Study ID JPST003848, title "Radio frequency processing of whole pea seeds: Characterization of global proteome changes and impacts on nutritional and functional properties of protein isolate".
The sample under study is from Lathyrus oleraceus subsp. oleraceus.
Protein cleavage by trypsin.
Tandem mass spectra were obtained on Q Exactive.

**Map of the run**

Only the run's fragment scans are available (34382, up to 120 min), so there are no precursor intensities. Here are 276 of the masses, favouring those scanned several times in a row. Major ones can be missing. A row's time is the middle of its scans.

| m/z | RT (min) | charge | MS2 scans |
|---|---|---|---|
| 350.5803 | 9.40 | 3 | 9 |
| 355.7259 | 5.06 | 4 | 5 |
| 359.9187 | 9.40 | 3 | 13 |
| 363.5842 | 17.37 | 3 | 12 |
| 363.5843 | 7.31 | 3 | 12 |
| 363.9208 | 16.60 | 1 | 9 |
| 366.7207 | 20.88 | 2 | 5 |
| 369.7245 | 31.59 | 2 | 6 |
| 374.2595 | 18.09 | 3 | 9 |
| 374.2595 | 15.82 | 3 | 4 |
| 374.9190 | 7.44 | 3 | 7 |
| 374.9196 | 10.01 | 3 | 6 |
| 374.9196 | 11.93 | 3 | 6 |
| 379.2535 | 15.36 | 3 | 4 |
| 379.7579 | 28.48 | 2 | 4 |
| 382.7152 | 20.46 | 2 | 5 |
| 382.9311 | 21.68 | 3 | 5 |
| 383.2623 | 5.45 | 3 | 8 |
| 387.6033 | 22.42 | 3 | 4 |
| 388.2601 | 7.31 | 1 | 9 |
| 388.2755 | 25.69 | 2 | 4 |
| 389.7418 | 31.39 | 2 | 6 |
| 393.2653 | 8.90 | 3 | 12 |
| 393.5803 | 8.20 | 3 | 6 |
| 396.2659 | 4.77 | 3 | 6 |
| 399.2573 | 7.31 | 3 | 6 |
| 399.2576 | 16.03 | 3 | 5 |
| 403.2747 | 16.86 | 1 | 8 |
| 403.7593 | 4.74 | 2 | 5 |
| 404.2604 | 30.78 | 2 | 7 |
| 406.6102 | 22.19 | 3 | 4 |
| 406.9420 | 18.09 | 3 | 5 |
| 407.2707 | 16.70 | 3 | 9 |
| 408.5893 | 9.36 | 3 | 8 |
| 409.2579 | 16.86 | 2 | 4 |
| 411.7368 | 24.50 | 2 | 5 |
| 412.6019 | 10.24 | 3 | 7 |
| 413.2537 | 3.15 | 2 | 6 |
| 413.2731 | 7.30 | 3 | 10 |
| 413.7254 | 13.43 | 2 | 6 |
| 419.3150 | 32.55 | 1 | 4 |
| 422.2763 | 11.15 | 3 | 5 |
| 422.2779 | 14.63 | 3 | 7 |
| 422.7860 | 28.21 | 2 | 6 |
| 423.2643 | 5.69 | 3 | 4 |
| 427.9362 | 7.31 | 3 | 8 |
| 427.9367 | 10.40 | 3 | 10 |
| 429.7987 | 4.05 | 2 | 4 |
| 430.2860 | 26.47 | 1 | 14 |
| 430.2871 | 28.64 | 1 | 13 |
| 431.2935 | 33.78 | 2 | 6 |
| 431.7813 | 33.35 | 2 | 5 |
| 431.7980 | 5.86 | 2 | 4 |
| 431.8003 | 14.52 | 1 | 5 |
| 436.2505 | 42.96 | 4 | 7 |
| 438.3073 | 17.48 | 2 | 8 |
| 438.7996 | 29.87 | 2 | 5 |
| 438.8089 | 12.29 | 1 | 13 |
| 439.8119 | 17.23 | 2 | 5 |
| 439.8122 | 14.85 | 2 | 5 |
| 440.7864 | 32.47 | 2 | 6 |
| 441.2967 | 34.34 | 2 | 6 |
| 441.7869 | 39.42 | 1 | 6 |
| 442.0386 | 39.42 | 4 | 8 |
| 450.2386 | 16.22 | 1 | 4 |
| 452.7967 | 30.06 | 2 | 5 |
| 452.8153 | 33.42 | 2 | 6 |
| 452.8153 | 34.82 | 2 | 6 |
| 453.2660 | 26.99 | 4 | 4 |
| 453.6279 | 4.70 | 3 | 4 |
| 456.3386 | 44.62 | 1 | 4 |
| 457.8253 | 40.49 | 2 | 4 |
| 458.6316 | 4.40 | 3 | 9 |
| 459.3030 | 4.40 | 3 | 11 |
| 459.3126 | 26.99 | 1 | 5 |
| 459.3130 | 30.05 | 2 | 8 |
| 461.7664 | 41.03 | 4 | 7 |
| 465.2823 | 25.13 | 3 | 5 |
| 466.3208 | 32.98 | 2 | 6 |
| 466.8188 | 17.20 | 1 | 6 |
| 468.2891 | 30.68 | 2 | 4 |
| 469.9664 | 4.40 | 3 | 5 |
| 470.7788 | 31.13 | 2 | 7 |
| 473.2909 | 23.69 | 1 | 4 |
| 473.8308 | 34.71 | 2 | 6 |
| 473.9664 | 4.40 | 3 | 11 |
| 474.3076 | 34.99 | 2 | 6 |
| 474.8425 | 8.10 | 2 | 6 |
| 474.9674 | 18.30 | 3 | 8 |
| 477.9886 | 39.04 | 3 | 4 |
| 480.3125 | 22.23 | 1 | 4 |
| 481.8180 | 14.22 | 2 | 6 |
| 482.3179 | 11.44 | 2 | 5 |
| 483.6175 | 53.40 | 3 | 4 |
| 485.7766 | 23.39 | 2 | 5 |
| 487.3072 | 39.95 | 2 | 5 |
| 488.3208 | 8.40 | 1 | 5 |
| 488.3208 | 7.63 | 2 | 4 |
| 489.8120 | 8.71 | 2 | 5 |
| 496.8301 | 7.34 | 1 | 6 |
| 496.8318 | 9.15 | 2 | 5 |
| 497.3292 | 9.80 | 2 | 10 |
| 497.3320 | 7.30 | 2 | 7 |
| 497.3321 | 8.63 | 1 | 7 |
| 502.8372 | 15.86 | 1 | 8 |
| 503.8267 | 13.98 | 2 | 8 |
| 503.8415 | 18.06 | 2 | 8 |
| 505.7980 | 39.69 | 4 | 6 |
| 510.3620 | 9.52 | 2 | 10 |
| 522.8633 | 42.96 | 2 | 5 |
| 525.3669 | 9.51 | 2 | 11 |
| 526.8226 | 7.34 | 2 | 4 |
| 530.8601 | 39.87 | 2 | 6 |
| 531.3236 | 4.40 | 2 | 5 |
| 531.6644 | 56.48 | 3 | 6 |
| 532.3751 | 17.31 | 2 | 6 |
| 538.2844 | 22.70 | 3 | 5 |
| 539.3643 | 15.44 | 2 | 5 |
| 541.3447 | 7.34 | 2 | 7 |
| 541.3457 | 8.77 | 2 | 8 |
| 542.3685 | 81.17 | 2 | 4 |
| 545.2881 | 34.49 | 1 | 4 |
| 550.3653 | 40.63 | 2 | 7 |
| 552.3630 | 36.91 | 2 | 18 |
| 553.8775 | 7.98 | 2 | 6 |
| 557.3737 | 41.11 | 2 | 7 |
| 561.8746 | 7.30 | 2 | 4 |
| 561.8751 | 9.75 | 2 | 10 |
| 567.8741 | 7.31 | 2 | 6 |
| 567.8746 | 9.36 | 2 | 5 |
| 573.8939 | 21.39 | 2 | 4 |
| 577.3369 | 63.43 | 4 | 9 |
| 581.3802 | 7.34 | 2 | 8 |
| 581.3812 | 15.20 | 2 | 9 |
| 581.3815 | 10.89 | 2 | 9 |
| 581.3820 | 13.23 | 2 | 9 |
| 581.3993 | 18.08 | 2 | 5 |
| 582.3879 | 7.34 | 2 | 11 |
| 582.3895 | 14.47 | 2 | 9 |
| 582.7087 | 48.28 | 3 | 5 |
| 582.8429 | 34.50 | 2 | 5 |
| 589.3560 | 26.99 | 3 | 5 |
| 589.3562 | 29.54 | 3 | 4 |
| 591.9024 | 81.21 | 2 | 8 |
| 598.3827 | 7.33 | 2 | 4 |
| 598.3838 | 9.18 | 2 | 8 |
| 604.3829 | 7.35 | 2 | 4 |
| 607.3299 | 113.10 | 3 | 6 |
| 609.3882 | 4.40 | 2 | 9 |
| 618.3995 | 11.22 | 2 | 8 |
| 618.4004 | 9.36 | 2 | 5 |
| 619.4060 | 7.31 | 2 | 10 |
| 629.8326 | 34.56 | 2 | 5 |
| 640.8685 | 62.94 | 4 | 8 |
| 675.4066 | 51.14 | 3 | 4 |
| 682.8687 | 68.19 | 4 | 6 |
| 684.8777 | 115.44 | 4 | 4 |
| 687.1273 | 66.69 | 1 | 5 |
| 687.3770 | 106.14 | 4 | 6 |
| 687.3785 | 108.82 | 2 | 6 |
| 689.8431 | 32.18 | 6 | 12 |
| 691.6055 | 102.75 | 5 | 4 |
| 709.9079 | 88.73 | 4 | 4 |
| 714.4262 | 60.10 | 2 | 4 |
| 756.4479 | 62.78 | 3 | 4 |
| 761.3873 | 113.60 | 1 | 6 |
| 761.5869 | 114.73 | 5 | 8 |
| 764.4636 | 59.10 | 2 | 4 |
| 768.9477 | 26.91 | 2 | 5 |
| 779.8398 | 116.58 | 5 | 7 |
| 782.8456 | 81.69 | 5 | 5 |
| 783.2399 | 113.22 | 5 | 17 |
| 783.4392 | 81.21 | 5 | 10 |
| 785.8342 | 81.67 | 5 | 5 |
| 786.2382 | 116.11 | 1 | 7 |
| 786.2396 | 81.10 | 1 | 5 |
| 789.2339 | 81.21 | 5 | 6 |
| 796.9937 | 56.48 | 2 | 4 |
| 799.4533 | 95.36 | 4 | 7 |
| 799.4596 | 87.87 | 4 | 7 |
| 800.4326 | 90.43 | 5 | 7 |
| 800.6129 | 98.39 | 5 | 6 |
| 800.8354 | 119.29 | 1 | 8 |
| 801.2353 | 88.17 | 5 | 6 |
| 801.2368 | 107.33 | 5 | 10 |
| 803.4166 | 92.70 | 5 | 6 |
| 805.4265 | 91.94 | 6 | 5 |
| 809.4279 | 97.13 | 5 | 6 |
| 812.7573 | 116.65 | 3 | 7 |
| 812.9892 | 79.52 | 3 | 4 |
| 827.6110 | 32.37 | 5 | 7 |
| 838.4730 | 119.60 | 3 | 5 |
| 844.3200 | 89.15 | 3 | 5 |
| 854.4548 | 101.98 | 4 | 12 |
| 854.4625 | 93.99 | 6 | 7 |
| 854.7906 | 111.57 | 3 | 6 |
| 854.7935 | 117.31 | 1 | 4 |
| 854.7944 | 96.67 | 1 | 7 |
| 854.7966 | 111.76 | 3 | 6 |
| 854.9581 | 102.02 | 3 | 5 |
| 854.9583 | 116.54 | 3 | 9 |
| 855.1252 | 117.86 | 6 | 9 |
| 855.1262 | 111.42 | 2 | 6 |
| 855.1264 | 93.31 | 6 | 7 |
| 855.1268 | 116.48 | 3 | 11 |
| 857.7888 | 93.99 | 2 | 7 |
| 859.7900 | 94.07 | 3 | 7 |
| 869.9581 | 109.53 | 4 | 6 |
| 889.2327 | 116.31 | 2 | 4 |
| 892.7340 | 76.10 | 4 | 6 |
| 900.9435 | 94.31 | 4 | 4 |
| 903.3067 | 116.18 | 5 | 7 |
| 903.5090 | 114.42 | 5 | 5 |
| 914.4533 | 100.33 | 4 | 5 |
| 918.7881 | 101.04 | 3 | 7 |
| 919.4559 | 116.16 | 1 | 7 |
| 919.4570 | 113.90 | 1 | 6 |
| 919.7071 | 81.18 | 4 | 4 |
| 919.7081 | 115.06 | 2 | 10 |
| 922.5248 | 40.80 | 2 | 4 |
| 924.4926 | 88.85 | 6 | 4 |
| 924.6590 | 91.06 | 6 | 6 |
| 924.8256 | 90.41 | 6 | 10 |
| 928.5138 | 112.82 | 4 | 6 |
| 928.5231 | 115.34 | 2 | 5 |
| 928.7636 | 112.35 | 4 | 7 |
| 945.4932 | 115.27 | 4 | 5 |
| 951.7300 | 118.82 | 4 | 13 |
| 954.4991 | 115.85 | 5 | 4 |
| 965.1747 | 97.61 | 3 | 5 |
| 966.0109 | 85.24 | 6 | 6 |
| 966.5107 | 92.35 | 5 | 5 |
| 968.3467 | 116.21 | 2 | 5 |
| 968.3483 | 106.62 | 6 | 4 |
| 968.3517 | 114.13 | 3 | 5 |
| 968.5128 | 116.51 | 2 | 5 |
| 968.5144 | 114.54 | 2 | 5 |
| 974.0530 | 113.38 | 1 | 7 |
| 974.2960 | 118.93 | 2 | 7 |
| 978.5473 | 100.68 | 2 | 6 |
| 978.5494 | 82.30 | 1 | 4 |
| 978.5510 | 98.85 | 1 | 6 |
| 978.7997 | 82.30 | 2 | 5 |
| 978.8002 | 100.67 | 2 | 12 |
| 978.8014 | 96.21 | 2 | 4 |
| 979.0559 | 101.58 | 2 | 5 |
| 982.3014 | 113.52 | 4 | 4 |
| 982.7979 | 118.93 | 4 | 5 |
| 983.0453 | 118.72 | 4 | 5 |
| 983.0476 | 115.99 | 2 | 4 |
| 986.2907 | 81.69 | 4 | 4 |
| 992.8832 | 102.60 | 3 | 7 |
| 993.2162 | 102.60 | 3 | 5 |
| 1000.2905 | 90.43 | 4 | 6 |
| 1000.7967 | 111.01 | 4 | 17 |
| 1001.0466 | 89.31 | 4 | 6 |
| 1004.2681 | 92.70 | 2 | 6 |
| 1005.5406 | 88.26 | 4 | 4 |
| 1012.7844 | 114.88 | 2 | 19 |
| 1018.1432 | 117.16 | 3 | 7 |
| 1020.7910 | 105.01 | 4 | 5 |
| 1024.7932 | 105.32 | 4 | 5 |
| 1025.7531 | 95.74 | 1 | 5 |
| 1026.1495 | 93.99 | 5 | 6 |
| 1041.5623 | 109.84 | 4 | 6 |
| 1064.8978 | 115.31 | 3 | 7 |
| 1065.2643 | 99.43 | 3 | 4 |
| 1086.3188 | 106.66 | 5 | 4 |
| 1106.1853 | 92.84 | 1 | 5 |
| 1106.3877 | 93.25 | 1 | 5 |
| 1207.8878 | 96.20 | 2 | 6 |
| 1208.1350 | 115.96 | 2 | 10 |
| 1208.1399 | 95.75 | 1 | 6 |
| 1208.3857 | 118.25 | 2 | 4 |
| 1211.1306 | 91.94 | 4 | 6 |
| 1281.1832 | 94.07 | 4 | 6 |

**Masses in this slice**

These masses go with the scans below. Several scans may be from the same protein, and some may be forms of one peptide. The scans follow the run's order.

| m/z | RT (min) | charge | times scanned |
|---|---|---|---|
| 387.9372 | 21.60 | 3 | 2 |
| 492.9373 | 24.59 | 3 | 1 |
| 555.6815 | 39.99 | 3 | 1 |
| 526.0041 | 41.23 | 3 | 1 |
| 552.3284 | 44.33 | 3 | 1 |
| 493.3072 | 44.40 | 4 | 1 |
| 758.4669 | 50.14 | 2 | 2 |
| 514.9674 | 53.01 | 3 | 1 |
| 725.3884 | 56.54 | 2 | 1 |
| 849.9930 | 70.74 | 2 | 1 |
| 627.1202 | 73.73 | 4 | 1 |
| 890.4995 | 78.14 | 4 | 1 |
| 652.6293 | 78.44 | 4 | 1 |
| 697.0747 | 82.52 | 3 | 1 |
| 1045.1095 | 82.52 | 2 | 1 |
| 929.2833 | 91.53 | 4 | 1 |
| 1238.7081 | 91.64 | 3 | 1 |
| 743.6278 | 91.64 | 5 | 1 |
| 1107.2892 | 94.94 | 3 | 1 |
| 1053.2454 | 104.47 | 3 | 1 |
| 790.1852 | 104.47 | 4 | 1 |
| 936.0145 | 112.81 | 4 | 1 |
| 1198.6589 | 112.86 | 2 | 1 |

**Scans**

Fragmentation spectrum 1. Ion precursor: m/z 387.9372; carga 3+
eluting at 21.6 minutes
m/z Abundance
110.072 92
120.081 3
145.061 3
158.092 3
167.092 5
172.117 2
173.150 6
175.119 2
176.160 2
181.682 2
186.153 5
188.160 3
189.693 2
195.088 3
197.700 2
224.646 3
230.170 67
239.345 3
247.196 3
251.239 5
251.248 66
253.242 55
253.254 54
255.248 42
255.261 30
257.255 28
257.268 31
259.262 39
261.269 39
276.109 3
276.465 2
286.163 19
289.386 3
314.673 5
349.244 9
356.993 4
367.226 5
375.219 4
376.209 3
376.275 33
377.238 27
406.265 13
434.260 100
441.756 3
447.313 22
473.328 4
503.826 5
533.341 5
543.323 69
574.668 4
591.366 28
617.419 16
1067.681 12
Peak identities: no ion series assigned
Suggested sequence: no peptide assigned

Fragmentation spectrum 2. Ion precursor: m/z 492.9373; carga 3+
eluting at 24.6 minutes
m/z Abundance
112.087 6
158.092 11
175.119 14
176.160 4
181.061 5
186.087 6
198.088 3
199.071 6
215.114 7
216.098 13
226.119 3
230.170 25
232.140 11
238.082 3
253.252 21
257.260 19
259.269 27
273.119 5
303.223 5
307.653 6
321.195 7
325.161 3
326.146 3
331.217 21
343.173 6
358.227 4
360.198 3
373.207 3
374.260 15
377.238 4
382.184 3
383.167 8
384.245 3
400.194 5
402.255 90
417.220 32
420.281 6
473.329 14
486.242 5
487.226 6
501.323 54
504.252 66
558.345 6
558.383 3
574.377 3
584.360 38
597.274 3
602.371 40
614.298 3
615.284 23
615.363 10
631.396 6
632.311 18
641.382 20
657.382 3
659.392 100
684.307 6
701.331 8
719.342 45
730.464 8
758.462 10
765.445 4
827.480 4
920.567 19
Peak identities:
b5 659.39
b2 402.26
y5 504.25
b3 501.32
y7 719.34
b4 602.37
b4-H2O 584.36
y4 417.22
cleaved tag 230.17
y6-NH3 615.28
b1 331.22
b5-H2O 641.38
y6 632.31
a2 374.26
a3 473.33
y1 175.12
int SQ 216.10
y2 232.14
y1-NH3 158.09
b6 758.46
a6 730.46
y7-H2O 701.33
y2-NH3 215.11
a5 631.40
y5-NH3 487.23
y6-H2O++ 307.65
int GQ 186.09
Imm-R-NH3 112.09
y3-NH3 343.17
a1 303.22
y5-H2O 486.24
int QSG 273.12
y4-NH3 400.19
b7-H2O 827.48
a4 574.38
b2-H2O 384.25
y3 360.20
y6-H2O 614.30
int SQ-H2O 198.09
Suggested sequence: [+229.1629]-TAVTGVSQSGQGR 99%

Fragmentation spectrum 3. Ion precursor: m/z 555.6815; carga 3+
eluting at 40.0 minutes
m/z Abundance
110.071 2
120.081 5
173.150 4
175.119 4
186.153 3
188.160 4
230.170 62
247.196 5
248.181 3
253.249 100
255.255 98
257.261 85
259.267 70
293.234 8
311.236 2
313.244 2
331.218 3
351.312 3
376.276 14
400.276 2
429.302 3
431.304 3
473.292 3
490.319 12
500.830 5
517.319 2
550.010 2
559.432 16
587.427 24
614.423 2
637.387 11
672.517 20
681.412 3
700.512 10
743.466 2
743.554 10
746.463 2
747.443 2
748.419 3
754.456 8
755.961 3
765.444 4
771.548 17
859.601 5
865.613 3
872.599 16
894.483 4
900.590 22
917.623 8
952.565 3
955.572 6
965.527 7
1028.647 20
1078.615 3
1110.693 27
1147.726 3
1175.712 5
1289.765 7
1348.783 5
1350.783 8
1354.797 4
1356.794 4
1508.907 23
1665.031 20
Peak identities:
cleaved tag 230.17
b1 587.43
b4 900.59
precursor 1665.03
b5 1028.65
a2 672.52
b3 771.55
a1 559.43
a4 872.60
y1 376.28
y2 490.32
y3 637.39
b2 700.51
a3 743.55
b7 1289.77
y6 965.53
b6 1175.71
Imm-F 120.08
y5 894.48
y4 765.44
y2-NH3 473.29
a6 1147.73
y7 1078.62
y4-NH3 748.42
precursor-NH3+++ 550.01
Suggested sequence: [+229.1629]-K[+229.1629]IAEQFNK[+229.1629] 50%; alternatively [+229.1629]-K[+229.1629]LAEQFNK[+229.1629] 50%

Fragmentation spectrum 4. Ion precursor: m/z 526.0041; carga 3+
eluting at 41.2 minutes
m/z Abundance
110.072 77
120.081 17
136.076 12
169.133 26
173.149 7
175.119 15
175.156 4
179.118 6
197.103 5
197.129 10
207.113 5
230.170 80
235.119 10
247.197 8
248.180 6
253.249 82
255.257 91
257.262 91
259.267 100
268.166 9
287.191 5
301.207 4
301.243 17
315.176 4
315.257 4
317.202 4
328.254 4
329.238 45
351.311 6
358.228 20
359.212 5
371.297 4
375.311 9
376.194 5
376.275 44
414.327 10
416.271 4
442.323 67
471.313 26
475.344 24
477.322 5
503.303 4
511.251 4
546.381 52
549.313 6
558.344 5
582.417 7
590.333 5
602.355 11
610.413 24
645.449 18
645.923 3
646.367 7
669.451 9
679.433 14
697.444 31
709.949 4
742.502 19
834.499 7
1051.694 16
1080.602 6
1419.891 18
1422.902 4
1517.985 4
Peak identities: no ion series assigned
Suggested sequence: no peptide assigned

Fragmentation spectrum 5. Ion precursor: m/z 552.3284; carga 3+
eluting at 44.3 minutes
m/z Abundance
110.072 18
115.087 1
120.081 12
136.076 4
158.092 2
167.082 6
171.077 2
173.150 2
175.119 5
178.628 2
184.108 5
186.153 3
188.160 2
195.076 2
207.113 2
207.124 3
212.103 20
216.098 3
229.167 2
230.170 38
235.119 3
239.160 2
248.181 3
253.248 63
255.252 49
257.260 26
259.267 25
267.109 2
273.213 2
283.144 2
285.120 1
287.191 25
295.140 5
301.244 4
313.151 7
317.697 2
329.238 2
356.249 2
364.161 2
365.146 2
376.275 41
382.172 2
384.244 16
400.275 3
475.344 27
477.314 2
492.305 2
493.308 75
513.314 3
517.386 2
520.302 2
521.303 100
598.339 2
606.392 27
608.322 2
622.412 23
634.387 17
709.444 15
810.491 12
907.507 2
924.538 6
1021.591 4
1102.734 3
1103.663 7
Peak identities:
b3 521.30
a3 493.31
y1 376.28
cleaved tag 230.17
y2 475.34
a4 606.39
b1 287.19
y3 622.41
int PN 212.10
Imm-H 110.07
b4 634.39
b2 384.24
y4 709.44
Imm-F 120.08
y5 810.49
int PNT 313.15
y6 924.54
int PN-CO 184.11
int PNT-H2O 295.14
y7 1021.59
int PH 235.12
int NT 216.10
int PH-CO 207.12
b4++ 317.70
y6-NH3 907.51
a2 356.25
Suggested sequence: [+229.1629]-GPHIPNTSFVK[+229.1629] 99%

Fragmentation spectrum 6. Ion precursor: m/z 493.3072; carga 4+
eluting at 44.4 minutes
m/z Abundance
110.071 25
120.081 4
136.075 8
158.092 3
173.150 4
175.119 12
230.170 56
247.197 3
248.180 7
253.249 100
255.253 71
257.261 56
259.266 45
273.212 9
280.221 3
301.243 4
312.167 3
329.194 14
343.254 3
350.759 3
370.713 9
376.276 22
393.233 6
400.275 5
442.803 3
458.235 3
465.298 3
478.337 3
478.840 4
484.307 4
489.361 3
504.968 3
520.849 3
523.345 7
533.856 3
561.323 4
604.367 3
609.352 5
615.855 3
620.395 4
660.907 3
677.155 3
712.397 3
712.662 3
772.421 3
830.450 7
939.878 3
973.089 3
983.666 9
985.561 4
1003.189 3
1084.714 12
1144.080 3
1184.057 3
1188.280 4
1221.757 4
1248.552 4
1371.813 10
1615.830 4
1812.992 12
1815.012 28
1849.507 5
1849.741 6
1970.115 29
Peak identities:
cleaved tag 230.17
Imm-H 110.07
y1 376.28
b6 1084.71
b5 983.67
y2 523.35
y3 620.40
Imm-F 120.08
b2++ 350.76
b4++ 442.80
b6-H2O++ 533.86
b1 343.25
Suggested sequence: [+229.1629]-IK[+229.1629]PSVTHEPFK[+229.1629] 90%

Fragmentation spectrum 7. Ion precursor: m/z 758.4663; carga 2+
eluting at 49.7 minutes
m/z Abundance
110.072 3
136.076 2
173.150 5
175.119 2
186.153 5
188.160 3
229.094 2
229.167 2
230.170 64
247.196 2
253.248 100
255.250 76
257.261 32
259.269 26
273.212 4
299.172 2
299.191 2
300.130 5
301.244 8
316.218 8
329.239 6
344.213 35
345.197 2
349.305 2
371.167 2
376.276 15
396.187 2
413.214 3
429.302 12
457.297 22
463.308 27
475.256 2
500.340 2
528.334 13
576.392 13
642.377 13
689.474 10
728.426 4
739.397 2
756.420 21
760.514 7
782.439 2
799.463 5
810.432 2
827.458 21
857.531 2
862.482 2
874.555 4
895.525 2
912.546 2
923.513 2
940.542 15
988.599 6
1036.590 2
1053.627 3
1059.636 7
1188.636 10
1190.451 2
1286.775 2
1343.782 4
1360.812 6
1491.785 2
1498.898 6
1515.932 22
Peak identities:
cleaved tag 230.17
b1 344.21
y2 463.31
precursor 1515.93
b2 457.30
b6 827.46
b5 756.42
b7 940.54
y1 376.28
b3 528.33
b4 642.38
y3 576.39
a2 429.30
y4 689.47
a1 316.22
y5 760.51
y8 1059.64
y7 988.60
a6 799.46
int ANN 300.13
a5 728.43
y6 874.56
int LANN 413.21
b8 1053.63
b7-NH3 923.51
int LAN 299.17
int ANNA 371.17
b6-NH3 810.43
b5-NH3 739.40
a7 912.55
y6-NH3 857.53
a3 500.34
b8-NH3 1036.59
Suggested sequence: [+229.1629]-NLANNALISK[+229.1629] 99%

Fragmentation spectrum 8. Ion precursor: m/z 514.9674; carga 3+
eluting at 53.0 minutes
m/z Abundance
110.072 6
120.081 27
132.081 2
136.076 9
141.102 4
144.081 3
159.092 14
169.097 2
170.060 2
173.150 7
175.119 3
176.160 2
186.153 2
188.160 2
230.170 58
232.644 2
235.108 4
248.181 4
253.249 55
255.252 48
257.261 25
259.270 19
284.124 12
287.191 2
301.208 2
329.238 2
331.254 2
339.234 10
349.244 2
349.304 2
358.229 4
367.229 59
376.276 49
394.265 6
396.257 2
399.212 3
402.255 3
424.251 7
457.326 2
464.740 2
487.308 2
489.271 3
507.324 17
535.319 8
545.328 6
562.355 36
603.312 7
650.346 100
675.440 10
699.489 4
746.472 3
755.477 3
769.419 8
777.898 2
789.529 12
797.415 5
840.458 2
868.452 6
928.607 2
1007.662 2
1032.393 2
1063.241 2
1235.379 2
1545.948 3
Peak identities:
b4 650.35
b1 367.23
cleaved tag 230.17
y1 376.28
y2 562.36
Imm-F 120.08
a3 507.32
Imm-W 159.09
int PAD 284.12
a1 339.23
y3 675.44
b3 535.32
a5 769.42
b6 868.45
Imm-H 110.07
y2-NH3 545.33
b5 797.42
int PA-CO 141.10
b5++ 399.21
y4 746.47
b2++ 232.64
a6 840.46
int PA 169.10
Suggested sequence: [+229.1629]-HPADFALWK[+229.1629] 99%

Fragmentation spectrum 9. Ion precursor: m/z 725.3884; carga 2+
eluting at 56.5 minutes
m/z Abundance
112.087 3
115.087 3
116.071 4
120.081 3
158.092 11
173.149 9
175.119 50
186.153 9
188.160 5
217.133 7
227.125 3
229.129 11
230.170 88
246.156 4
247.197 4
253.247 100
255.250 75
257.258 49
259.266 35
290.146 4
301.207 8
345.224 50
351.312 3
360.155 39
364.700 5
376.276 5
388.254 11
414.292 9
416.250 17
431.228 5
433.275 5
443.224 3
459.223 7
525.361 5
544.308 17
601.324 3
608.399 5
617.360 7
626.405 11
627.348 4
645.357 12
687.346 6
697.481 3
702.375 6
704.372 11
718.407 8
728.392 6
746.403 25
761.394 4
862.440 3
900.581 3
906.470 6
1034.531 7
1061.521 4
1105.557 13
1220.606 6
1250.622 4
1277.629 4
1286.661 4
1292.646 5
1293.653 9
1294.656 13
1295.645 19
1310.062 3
Peak identities:
cleaved tag 230.17
y1 175.12
y3 345.22
int PFD 360.16
b4 746.40
b1 416.25
b2 544.31
b7 1105.56
b3 645.36
y1-NH3 158.09
y2-NH3 229.13
a1 388.25
y6 704.37
a4 718.41
y9 1034.53
a3 617.36
int PFDV 459.22
y6-NH3 687.35
y8 906.47
b4-H2O 728.39
b3-H2O 627.35
y2 246.16
Imm-R-NH3 112.09
y4-NH3 443.22
Imm-F 120.08
Suggested sequence: [+229.1629]-WQTTPFDVAR 99%

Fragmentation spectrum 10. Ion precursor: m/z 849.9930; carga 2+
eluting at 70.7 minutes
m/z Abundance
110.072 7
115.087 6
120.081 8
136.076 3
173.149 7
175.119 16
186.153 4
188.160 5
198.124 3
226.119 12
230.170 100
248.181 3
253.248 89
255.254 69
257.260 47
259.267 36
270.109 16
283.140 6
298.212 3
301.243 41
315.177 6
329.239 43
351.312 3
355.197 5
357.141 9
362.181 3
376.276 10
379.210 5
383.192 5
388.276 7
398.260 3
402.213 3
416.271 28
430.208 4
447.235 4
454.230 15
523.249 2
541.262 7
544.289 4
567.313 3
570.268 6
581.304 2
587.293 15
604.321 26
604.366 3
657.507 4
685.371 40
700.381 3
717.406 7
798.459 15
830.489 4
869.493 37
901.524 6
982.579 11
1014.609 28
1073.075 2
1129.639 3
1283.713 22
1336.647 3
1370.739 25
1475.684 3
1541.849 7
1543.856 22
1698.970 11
Peak identities:
cleaved tag 230.17
b1 329.24
a1 301.24
b5 685.37
b7 869.49
b2 416.27
y9 1014.61
y5 604.32
y13 1370.74
y12 1283.71
int PGD 270.11
y1 175.12
y5-NH3 587.29
b6 798.46
int PGDIA 454.23
int PQ 226.12
b8 982.58
precursor 1698.97
int SPGD 357.14
Imm-F 120.08
a2 388.28
y6 717.41
y8 901.52
int PQG 283.14
int PGDI 383.19
y3 379.21
int PQGF 430.21
y7 830.49
int PGDIAI 567.31
b2-H2O 398.26
int IAI 298.21
int PQ-CO 198.12
y10 1129.64
y6-NH3 700.38
y3-NH3 362.18
Suggested sequence: [+229.1629]-VSPGDIAIIPQGFR 99%

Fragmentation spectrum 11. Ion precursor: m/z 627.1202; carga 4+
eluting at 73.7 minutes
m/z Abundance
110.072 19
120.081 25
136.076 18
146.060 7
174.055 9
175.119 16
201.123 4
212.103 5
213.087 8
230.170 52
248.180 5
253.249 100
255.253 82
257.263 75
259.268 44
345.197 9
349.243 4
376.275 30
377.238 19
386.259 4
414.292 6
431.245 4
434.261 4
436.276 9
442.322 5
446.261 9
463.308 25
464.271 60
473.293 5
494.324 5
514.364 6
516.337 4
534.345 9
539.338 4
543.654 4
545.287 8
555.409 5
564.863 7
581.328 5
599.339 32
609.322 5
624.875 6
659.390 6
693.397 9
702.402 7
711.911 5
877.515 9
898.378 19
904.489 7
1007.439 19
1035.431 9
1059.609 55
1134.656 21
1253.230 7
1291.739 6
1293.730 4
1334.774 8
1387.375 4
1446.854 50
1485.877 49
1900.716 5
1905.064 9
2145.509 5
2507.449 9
Peak identities:
b5 1059.61
cleaved tag 230.17
y10 1446.85
Imm-F 120.08
y1 175.12
y7 877.52
b10 1905.06
b1 345.20
precursor++ 1253.23
b12+++ 702.40
b8+++ 543.65
Suggested sequence: [+229.1629]-DLK[+229.1629]EDPK[+229.1629]DEFLSLLR 90%

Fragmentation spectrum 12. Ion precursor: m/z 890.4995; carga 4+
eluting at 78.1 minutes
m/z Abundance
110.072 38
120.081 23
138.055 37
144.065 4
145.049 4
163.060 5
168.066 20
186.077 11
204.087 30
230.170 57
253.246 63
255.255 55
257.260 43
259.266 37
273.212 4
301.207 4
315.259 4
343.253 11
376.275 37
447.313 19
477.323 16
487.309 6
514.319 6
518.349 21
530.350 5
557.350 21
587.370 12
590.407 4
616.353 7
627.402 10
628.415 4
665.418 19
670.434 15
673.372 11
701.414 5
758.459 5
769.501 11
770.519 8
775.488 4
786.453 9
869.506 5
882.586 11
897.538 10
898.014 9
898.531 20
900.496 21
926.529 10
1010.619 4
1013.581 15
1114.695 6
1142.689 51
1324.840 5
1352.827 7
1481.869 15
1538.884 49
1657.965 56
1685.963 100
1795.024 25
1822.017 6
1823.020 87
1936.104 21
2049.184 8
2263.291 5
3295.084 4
Peak identities:
b12 1685.96
b13 1823.02
cleaved tag 230.17
a12 1657.97
b7 1142.69
b11 1538.88
Imm-H 110.07
y1 376.28
a13 1795.02
Imm-F 120.08
b14 1936.10
y3 518.35
y4 665.42
y2 447.31
b10 1481.87
y7 926.53
b15 2049.18
b9 1352.83
int EK[+229.1629] 487.31
a7 1114.70
b17 2263.29
y6 869.51
a9 1324.84
b1 301.21
a1 273.21
Suggested sequence: [+229.1629]-AAGNIEK[+229.1629]PLEGFHIIVDAGNGAGGFFAAK[+229.1629] 99%

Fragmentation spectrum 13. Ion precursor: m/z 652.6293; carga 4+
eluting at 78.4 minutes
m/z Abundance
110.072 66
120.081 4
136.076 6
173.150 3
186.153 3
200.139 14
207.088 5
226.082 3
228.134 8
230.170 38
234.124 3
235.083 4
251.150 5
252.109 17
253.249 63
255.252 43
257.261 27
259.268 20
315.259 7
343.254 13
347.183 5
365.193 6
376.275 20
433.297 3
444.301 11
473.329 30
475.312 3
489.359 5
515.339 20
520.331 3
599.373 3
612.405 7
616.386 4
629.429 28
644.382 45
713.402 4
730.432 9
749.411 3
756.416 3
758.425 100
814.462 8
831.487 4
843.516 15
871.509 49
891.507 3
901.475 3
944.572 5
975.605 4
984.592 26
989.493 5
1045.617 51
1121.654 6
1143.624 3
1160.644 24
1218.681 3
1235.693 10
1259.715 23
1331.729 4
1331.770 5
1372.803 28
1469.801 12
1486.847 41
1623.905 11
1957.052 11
Peak identities:
b5 758.43
Imm-H 110.07
y7 1045.62
b6 871.51
b4 644.38
y11 1486.85
cleaved tag 230.17
y2 473.33
y3 629.43
y10 1372.80
b7 984.59
y8 1160.64
y9 1259.72
y1 376.28
b3 515.34
int HN 252.11
a6 843.52
int NL-CO 200.14
b1 343.25
b2 444.30
y12 1623.91
b9 1235.69
a5 730.43
int NL 228.13
y5-NH3 814.46
a1 315.26
y3-NH3 612.41
int LHN 365.19
b8 1121.65
int LH 251.15
y6 944.57
y5 831.49
a4 616.39
y8-NH3 1143.62
Suggested sequence: [+229.1629]-ITAENLLHNLVDTLSDRPK[+229.1629] 99%

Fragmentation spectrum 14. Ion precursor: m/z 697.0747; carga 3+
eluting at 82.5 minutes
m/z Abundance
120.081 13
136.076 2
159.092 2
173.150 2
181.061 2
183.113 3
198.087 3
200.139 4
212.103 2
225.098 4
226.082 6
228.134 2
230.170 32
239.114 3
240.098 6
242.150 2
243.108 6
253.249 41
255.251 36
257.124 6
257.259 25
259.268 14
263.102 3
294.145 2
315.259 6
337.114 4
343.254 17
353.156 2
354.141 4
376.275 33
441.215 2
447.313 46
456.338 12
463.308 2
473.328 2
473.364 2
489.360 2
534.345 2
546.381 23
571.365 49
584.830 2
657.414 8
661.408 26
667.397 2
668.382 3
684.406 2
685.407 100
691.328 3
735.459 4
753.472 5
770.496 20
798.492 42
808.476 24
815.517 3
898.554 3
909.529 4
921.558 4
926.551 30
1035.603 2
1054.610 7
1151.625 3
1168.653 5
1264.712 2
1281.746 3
Peak identities:
b4 685.41
b3 571.37
y2 447.31
b5 798.49
y1 376.28
cleaved tag 230.17
b6 926.55
y4 661.41
y5 808.48
y3 546.38
a5 770.50
b1 343.25
Imm-F 120.08
b2 456.34
a4 657.41
b7 1054.61
a1 315.26
int QN 243.11
int QQ 257.12
b8 1168.65
b6-NH3 909.53
int NI-CO 200.14
y6 921.56
b9 1281.75
b4-NH3 668.38
b8-NH3 1151.63
a6 898.55
int FD 263.10
int NI 228.13
b9-NH3 1264.71
b4-H2O 667.40
y7 1035.60
int IQ 242.15
Suggested sequence: [+229.1629]-LLDNIQQNLFDVAK[+229.1629] 99%

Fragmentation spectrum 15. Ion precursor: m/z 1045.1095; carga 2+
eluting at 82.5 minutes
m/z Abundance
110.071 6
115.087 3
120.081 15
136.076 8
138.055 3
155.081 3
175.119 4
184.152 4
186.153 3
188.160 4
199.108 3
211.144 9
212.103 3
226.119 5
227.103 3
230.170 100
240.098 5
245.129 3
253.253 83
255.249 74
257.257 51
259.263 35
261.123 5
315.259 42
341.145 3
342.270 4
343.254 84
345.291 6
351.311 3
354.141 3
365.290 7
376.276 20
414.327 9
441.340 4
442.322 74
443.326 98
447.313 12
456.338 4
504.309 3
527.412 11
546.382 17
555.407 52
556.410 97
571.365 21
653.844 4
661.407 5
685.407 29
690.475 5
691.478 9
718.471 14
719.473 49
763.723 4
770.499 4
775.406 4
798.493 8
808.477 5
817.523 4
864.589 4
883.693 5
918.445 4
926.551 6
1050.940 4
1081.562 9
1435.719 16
Same neutral mass as scan 14, in a different charge state and at about the same time. Recurring here: scan 14's b4, b5, b6, y1, y2, y3, y4 and y5.
Peak identities:
cleaved tag 230.17
b1 343.25
a1 315.26
b4 685.41
b3 571.37
y1 376.28
y3 546.38
Imm-F 120.08
y2 447.31
b5 798.49
b6 926.55
y4 661.41
y5 808.48
b2 456.34
a5 770.50
Suggested sequence: [+229.1629]-LLDNIQQNLFDVAK[+229.1629] 99%

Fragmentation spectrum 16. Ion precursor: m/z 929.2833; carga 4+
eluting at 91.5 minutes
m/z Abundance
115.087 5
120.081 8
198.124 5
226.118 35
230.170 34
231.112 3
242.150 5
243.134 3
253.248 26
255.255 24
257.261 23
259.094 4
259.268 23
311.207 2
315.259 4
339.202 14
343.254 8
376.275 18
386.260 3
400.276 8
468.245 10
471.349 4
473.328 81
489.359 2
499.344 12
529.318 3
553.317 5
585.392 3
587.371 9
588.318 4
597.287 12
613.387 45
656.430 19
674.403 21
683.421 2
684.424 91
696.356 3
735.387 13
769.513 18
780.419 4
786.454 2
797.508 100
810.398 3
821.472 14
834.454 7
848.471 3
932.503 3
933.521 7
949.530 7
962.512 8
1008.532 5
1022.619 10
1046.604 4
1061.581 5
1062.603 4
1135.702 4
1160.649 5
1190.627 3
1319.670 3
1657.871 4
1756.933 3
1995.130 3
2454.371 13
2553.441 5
Peak identities:
b6 797.51
b5 684.42
y2 473.33
b4 613.39
int PQ 226.12
cleaved tag 230.17
y4 674.40
a5 656.43
y1 376.28
a6 769.51
y5 821.47
int IPQ 339.20
b18 2454.37
int FK[+229.1629]DD 735.39
b3 499.34
int PQIEE 597.29
int PQIE 468.25
b8 1022.62
y3 587.37
Imm-F 120.08
b1 343.25
b2 400.28
y6 949.53
b19 2553.44
int QI 242.15
int PQ-CO 198.12
b9 1135.70
a1 315.26
a3 471.35
int EE 259.09
int K[+229.1629]DD 588.32
y13 1995.13
int PQIEEV 696.36
int IE 243.13
a4 585.39
y6-NH3 932.50
Suggested sequence: [+229.1629]-IGVNAIPQIEEVNIFK[+229.1629]DDVVIQFSNPK[+229.1629] 99%

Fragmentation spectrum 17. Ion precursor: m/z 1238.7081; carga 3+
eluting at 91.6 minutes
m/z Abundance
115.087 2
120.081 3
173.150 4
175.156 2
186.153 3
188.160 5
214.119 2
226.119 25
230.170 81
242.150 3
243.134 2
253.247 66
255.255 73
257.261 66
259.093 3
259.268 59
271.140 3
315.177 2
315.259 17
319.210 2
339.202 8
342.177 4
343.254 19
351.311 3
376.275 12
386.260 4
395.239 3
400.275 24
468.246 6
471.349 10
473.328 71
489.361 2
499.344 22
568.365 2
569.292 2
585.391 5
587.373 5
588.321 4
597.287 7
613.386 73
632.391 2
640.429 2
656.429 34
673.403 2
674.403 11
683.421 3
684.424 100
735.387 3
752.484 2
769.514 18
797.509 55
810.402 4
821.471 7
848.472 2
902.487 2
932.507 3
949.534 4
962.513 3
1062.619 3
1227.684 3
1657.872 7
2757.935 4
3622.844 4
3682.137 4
Same neutral mass as scan 16, in a different charge state and at about the same time. Recurring here: that scan's b5, b6, y1, y2, y3, y4, y5 and y6.
Peak identities:
b5 684.42
cleaved tag 230.17
b4 613.39
y2 473.33
b6 797.51
a5 656.43
int PQ 226.12
b2 400.28
b3 499.34
b1 343.25
a6 769.51
a1 315.26
y1 376.28
y4 674.40
a3 471.35
int IPQ 339.20
int PQIEE 597.29
y5 821.47
int PQIE 468.25
y3 587.37
a4 585.39
int GVNA 342.18
y6 949.53
int K[+229.1629]DD 588.32
int GVN 271.14
Imm-F 120.08
y7 1062.62
int QI 242.15
int EE 259.09
b18++ 1227.68
y6-NH3 932.51
int FK[+229.1629]DD 735.39
int VN 214.12
int IE 243.13
Suggested sequence: [+229.1629]-IGVNAIPQIEEVNIFK[+229.1629]DDVVIQFSNPK[+229.1629] 99%

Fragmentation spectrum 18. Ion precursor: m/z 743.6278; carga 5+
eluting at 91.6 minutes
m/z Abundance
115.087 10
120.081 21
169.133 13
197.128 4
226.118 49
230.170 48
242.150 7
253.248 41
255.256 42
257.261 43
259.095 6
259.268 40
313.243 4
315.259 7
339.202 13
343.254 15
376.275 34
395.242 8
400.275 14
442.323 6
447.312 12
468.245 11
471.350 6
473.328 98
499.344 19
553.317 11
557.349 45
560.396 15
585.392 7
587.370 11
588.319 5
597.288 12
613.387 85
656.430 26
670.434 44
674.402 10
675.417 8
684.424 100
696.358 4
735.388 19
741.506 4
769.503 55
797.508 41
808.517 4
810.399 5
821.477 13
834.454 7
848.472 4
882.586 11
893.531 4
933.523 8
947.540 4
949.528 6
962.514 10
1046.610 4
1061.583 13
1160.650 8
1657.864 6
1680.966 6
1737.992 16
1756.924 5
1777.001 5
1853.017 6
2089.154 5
The same neutral mass as scan 17, at another charge and at about the same time. Recurring here: scan 17's b5, b6, y1, y2, y3, y4, y5 and y6.
Peak identities:
b5 684.42
y2 473.33
b4 613.39
cleaved tag 230.17
b6 797.51
y1 376.28
a5 656.43
Imm-F 120.08
int FK[+229.1629]DD 735.39
b3 499.34
b1 343.25
b2 400.28
y5 821.48
int IPQ 339.20
int PQIEE 597.29
int PQIE 468.25
y3 587.37
y4 674.40
a1 315.26
a4 585.39
a3 471.35
y6 949.53
int K[+229.1629]DD 588.32
int PQIEEV 696.36
Suggested sequence: [+229.1629]-IGVNAIPQIEEVNIFK[+229.1629]DDVVIQFSNPK[+229.1629] 90%

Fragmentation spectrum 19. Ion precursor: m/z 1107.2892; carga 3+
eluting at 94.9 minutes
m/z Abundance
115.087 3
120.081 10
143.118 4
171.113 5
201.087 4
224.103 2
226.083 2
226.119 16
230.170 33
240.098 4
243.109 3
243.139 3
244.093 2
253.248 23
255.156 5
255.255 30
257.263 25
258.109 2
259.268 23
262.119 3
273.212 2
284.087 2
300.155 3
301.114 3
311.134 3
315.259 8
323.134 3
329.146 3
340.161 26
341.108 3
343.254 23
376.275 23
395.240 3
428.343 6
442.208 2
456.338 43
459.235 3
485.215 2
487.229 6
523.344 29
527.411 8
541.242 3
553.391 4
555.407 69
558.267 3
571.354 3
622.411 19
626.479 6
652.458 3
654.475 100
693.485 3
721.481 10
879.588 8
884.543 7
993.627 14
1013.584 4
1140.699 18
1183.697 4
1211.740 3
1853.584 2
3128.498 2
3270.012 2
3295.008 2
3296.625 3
Peak identities: no ion series assigned
Suggested sequence: unidentified

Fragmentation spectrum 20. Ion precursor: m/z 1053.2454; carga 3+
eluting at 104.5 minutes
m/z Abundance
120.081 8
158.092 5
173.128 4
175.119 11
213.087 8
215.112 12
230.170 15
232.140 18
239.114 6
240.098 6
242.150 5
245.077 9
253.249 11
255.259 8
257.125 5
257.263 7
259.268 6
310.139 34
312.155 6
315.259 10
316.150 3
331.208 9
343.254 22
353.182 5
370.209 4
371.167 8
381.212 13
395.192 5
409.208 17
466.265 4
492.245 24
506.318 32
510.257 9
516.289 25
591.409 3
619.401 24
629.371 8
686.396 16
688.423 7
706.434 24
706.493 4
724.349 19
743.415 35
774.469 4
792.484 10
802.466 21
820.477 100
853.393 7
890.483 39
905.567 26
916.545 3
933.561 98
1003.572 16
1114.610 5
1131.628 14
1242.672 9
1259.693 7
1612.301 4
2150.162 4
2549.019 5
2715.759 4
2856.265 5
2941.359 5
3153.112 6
Peak identities:
b5 820.48
b6 933.56
y9 890.48
y8 743.42
int PPD 310.14
b2 506.32
a6 905.57
y5 516.29
b4 706.43
b3 619.40
b1 343.25
b5-H2O 802.47
y2 232.14
int PPDV 409.21
y10 1003.57
y7 686.40
cleaved tag 230.17
y11 1131.63
y2-NH3 215.11
y1 175.12
a5 792.48
a1 315.26
y3 331.21
int DE 245.08
int PPDVT 510.26
int PD 213.09
y6 629.37
Imm-F 120.08
b4-H2O 688.42
y12 1259.69
int PDV 312.16
int QQ 257.13
int LQ 242.15
y1-NH3 158.09
y11-NH3 1114.61
int LQQ 370.21
int DVT 316.15
a3 591.41
Suggested sequence: [+229.1629]-IYISNLPPDVTVDELQQLFGGIGQVGR 99%

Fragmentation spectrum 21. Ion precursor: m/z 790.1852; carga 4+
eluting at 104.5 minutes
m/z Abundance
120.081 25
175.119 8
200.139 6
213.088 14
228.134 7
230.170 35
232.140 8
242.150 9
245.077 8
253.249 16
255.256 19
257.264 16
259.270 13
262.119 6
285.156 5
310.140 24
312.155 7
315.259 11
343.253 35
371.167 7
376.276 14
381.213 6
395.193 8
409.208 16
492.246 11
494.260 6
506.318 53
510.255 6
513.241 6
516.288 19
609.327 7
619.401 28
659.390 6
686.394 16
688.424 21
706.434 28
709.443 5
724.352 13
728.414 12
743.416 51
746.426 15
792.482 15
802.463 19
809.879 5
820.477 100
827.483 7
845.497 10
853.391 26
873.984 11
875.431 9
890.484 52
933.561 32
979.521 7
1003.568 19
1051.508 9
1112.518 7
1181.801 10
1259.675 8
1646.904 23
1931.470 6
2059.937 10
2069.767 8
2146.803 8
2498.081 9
Same neutral mass as scan 20, at another charge and at about the same time. The peaks in common include that scan's y1, y2, y5, y7, y8, y9, y10 and y12.
Peak identities:
b5 820.48
b2 506.32
y9 890.48
y8 743.42
cleaved tag 230.17
b1 343.25
b6 933.56
b4 706.43
b3 619.40
Imm-F 120.08
int PPD 310.14
b4-H2O 688.42
b5-H2O 802.46
y5 516.29
y10 1003.57
y7 686.39
int PPDV 409.21
a5 792.48
int PD 213.09
a1 315.26
int LQ 242.15
y12 1259.68
y2 232.14
y1 175.12
int DE 245.08
int PDV 312.16
int PPDVTV 609.33
int NL 228.13
int NL-CO 200.14
int PPDVT 510.26
int FGG 262.12
int GQV 285.16
Suggested sequence: [+229.1629]-IYISNLPPDVTVDELQQLFGGIGQVGR 99%

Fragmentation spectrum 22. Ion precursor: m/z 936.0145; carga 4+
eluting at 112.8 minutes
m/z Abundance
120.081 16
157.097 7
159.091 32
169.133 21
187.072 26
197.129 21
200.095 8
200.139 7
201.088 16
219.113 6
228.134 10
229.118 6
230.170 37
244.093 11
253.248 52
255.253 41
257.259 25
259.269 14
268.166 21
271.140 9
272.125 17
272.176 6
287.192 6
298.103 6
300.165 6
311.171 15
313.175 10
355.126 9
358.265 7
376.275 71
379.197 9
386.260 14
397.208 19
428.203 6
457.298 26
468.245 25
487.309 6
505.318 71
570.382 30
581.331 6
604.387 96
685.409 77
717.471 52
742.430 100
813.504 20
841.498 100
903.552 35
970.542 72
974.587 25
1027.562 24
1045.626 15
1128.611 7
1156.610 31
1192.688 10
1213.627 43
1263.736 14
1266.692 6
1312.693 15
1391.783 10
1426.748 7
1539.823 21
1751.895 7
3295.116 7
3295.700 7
Peak identities:
b7 841.50
b6 742.43
y3 604.39
b5 685.41
b8 970.54
y2 505.32
y1 376.28
y4 717.47
b11 1213.63
cleaved tag 230.17
y5 903.55
Imm-W 159.09
b10 1156.61
b4 570.38
b3 457.30
int EG 187.07
y6 974.59
int PVAEA 468.25
b9 1027.56
int PVA 268.17
int PV-CO 169.13
b14 1539.82
int PV 197.13
a7 813.50
int EPVA 397.21
int DGV 272.13
Imm-F 120.08
int AE 201.09
y7 1045.63
b12 1312.69
y9 1263.74
b2 386.26
int GEG 244.09
y8 1192.69
y11 1391.78
int NL 228.13
int GVN 271.14
a2 358.27
b16-H2O 1751.90
b13 1426.75
int GV 157.10
a10 1128.61
int NL-CO 200.14
int LD 229.12
y2-H2O 487.31
int AF 219.11
int PVAEAI 581.33
b1 287.19
Suggested sequence: [+229.1629]-GVALDGVEGEGVNLTEPVAEAIGAAFAAWLVEK[+229.1629] 99%

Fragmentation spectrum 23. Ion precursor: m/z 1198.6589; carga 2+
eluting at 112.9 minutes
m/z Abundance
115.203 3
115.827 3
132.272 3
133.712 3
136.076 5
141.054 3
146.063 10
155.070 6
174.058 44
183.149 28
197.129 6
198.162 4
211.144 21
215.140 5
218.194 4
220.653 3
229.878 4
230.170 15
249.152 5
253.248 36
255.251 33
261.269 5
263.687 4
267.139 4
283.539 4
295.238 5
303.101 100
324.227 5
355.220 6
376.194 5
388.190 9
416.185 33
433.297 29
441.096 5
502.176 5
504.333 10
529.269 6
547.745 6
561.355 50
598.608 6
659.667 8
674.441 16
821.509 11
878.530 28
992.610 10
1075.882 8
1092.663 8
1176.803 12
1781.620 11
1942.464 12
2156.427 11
Peak identities:
b2 303.10
y4 561.36
b1 174.06
b3 416.19
y2 433.30
int LP-CO 183.15
y7 878.53
int LP 211.14
y5 674.44
cleaved tag 230.17
y6 821.51
y3 504.33
a1 146.06
a3 388.19
y9 1092.66
b4 529.27
int TL-H2O 197.13
int ILP 324.23
Imm-Y 136.08
int TL 215.14
Suggested sequence: [+42.0106]-MEILPILSDSYTLGFIGAGK[+229.1629] 99%

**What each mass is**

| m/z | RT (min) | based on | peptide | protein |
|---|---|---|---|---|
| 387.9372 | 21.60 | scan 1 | unassigned | - |
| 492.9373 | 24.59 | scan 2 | [+229.1629]-TAVTGVSQSGQGR | Late embryogenesis abundant protein ECP63-like domain-containing protein (A0A9D4XRX4) |
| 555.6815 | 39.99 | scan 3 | [+229.1629]-K[+229.1629]IAEQFNK[+229.1629] (I or L uncertain) | Nascent polypeptide-associated complex subunit beta (A0A9D4ZXR2) |
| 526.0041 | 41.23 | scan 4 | unassigned | - |
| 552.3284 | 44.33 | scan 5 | [+229.1629]-GPHIPNTSFVK[+229.1629] | threonine--tRNA ligase (A0A9D5B665) |
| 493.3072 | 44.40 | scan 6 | [+229.1629]-IK[+229.1629]PSVTHEPFK[+229.1629] | Homogentisate 1,2-dioxygenase (A0A9D4XK84) |
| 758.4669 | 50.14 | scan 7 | [+229.1629]-NLANNALISK[+229.1629] | threonine--tRNA ligase (A0A9D5B665) |
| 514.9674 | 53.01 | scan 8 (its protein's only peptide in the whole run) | [+229.1629]-HPADFALWK[+229.1629] | cysteine--tRNA ligase (A0A9D4WH17) (rests on one peptide) |
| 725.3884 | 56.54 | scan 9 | [+229.1629]-WQTTPFDVAR | threonine--tRNA ligase (A0A9D5B665) |
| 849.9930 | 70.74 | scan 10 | [+229.1629]-VSPGDIAIIPQGFR | Homogentisate 1,2-dioxygenase (A0A9D4XK84) |
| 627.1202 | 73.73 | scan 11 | [+229.1629]-DLK[+229.1629]EDPK[+229.1629]DEFLSLLR | Annexin (A0A9D4YC37) |
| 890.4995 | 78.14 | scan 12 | [+229.1629]-AAGNIEK[+229.1629]PLEGFHIIVDAGNGAGGFFAAK[+229.1629] | phosphoglucomutase (alpha-D-glucose-1,6-bisphosphate-dependent) (A0A9D4WFG3) |
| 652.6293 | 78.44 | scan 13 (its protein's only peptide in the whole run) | [+229.1629]-ITAENLLHNLVDTLSDRPK[+229.1629] | Reticulon-like protein (A0A9D4WVM1) (rests on one peptide) |
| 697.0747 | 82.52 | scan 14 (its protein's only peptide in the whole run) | [+229.1629]-LLDNIQQNLFDVAK[+229.1629] | proline--tRNA ligase (A0A9D4XU55) (rests on one peptide) |
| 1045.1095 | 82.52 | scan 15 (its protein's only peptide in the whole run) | [+229.1629]-LLDNIQQNLFDVAK[+229.1629] | proline--tRNA ligase (A0A9D4XU55) (rests on one peptide) |
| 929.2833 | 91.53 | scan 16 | [+229.1629]-IGVNAIPQIEEVNIFK[+229.1629]DDVVIQFSNPK[+229.1629] | Nascent polypeptide-associated complex subunit beta (A0A9D4ZXR2) |
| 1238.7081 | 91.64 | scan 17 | [+229.1629]-IGVNAIPQIEEVNIFK[+229.1629]DDVVIQFSNPK[+229.1629] | Nascent polypeptide-associated complex subunit beta (A0A9D4ZXR2) |
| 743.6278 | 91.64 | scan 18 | [+229.1629]-IGVNAIPQIEEVNIFK[+229.1629]DDVVIQFSNPK[+229.1629] | Nascent polypeptide-associated complex subunit beta (A0A9D4ZXR2) |
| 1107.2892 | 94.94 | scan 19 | unassigned | - |
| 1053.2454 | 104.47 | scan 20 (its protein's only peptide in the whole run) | [+229.1629]-IYISNLPPDVTVDELQQLFGGIGQVGR | Transcription initiation factor TFIID subunit 15b (A0A9D5AI85) (rests on one peptide) |
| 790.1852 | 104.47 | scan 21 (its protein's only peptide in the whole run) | [+229.1629]-IYISNLPPDVTVDELQQLFGGIGQVGR | Transcription initiation factor TFIID subunit 15b (A0A9D5AI85) (rests on one peptide) |
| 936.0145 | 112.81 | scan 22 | [+229.1629]-GVALDGVEGEGVNLTEPVAEAIGAAFAAWLVEK[+229.1629] | phosphoglucomutase (alpha-D-glucose-1,6-bisphosphate-dependent) (A0A9D4WFG3) |
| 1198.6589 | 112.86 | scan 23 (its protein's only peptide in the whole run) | [+42.0106]-MEILPILSDSYTLGFIGAGK[+229.1629] | PROC (rests on one peptide) |

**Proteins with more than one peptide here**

- Scans 3, 16, 17 and 18: 2 peptides of Nascent polypeptide-associated complex subunit beta (KIW84_074232, A0A9D4ZXR2). These scans cover residues 72-98 and 140-147 of its 187 residues.
- Scans 5, 7 and 9: 3 peptides of threonine--tRNA ligase (KIW84_023212, A0A9D5B665). These scans cover residues 89-98, 103-112 and 256-266 of its 708 residues.
- Scans 6 and 10: 2 peptides of Homogentisate 1,2-dioxygenase (KIW84_044122, A0A9D4XK84). These scans cover residues 68-78 and 179-192 of its 442 residues.
- Scans 12 and 22: 2 peptides of phosphoglucomutase (alpha-D-glucose-1,6-bisphosphate-dependent) (KIW84_064953, A0A9D4WFG3). These scans cover residues 29-61 and 208-236 of its 543 residues.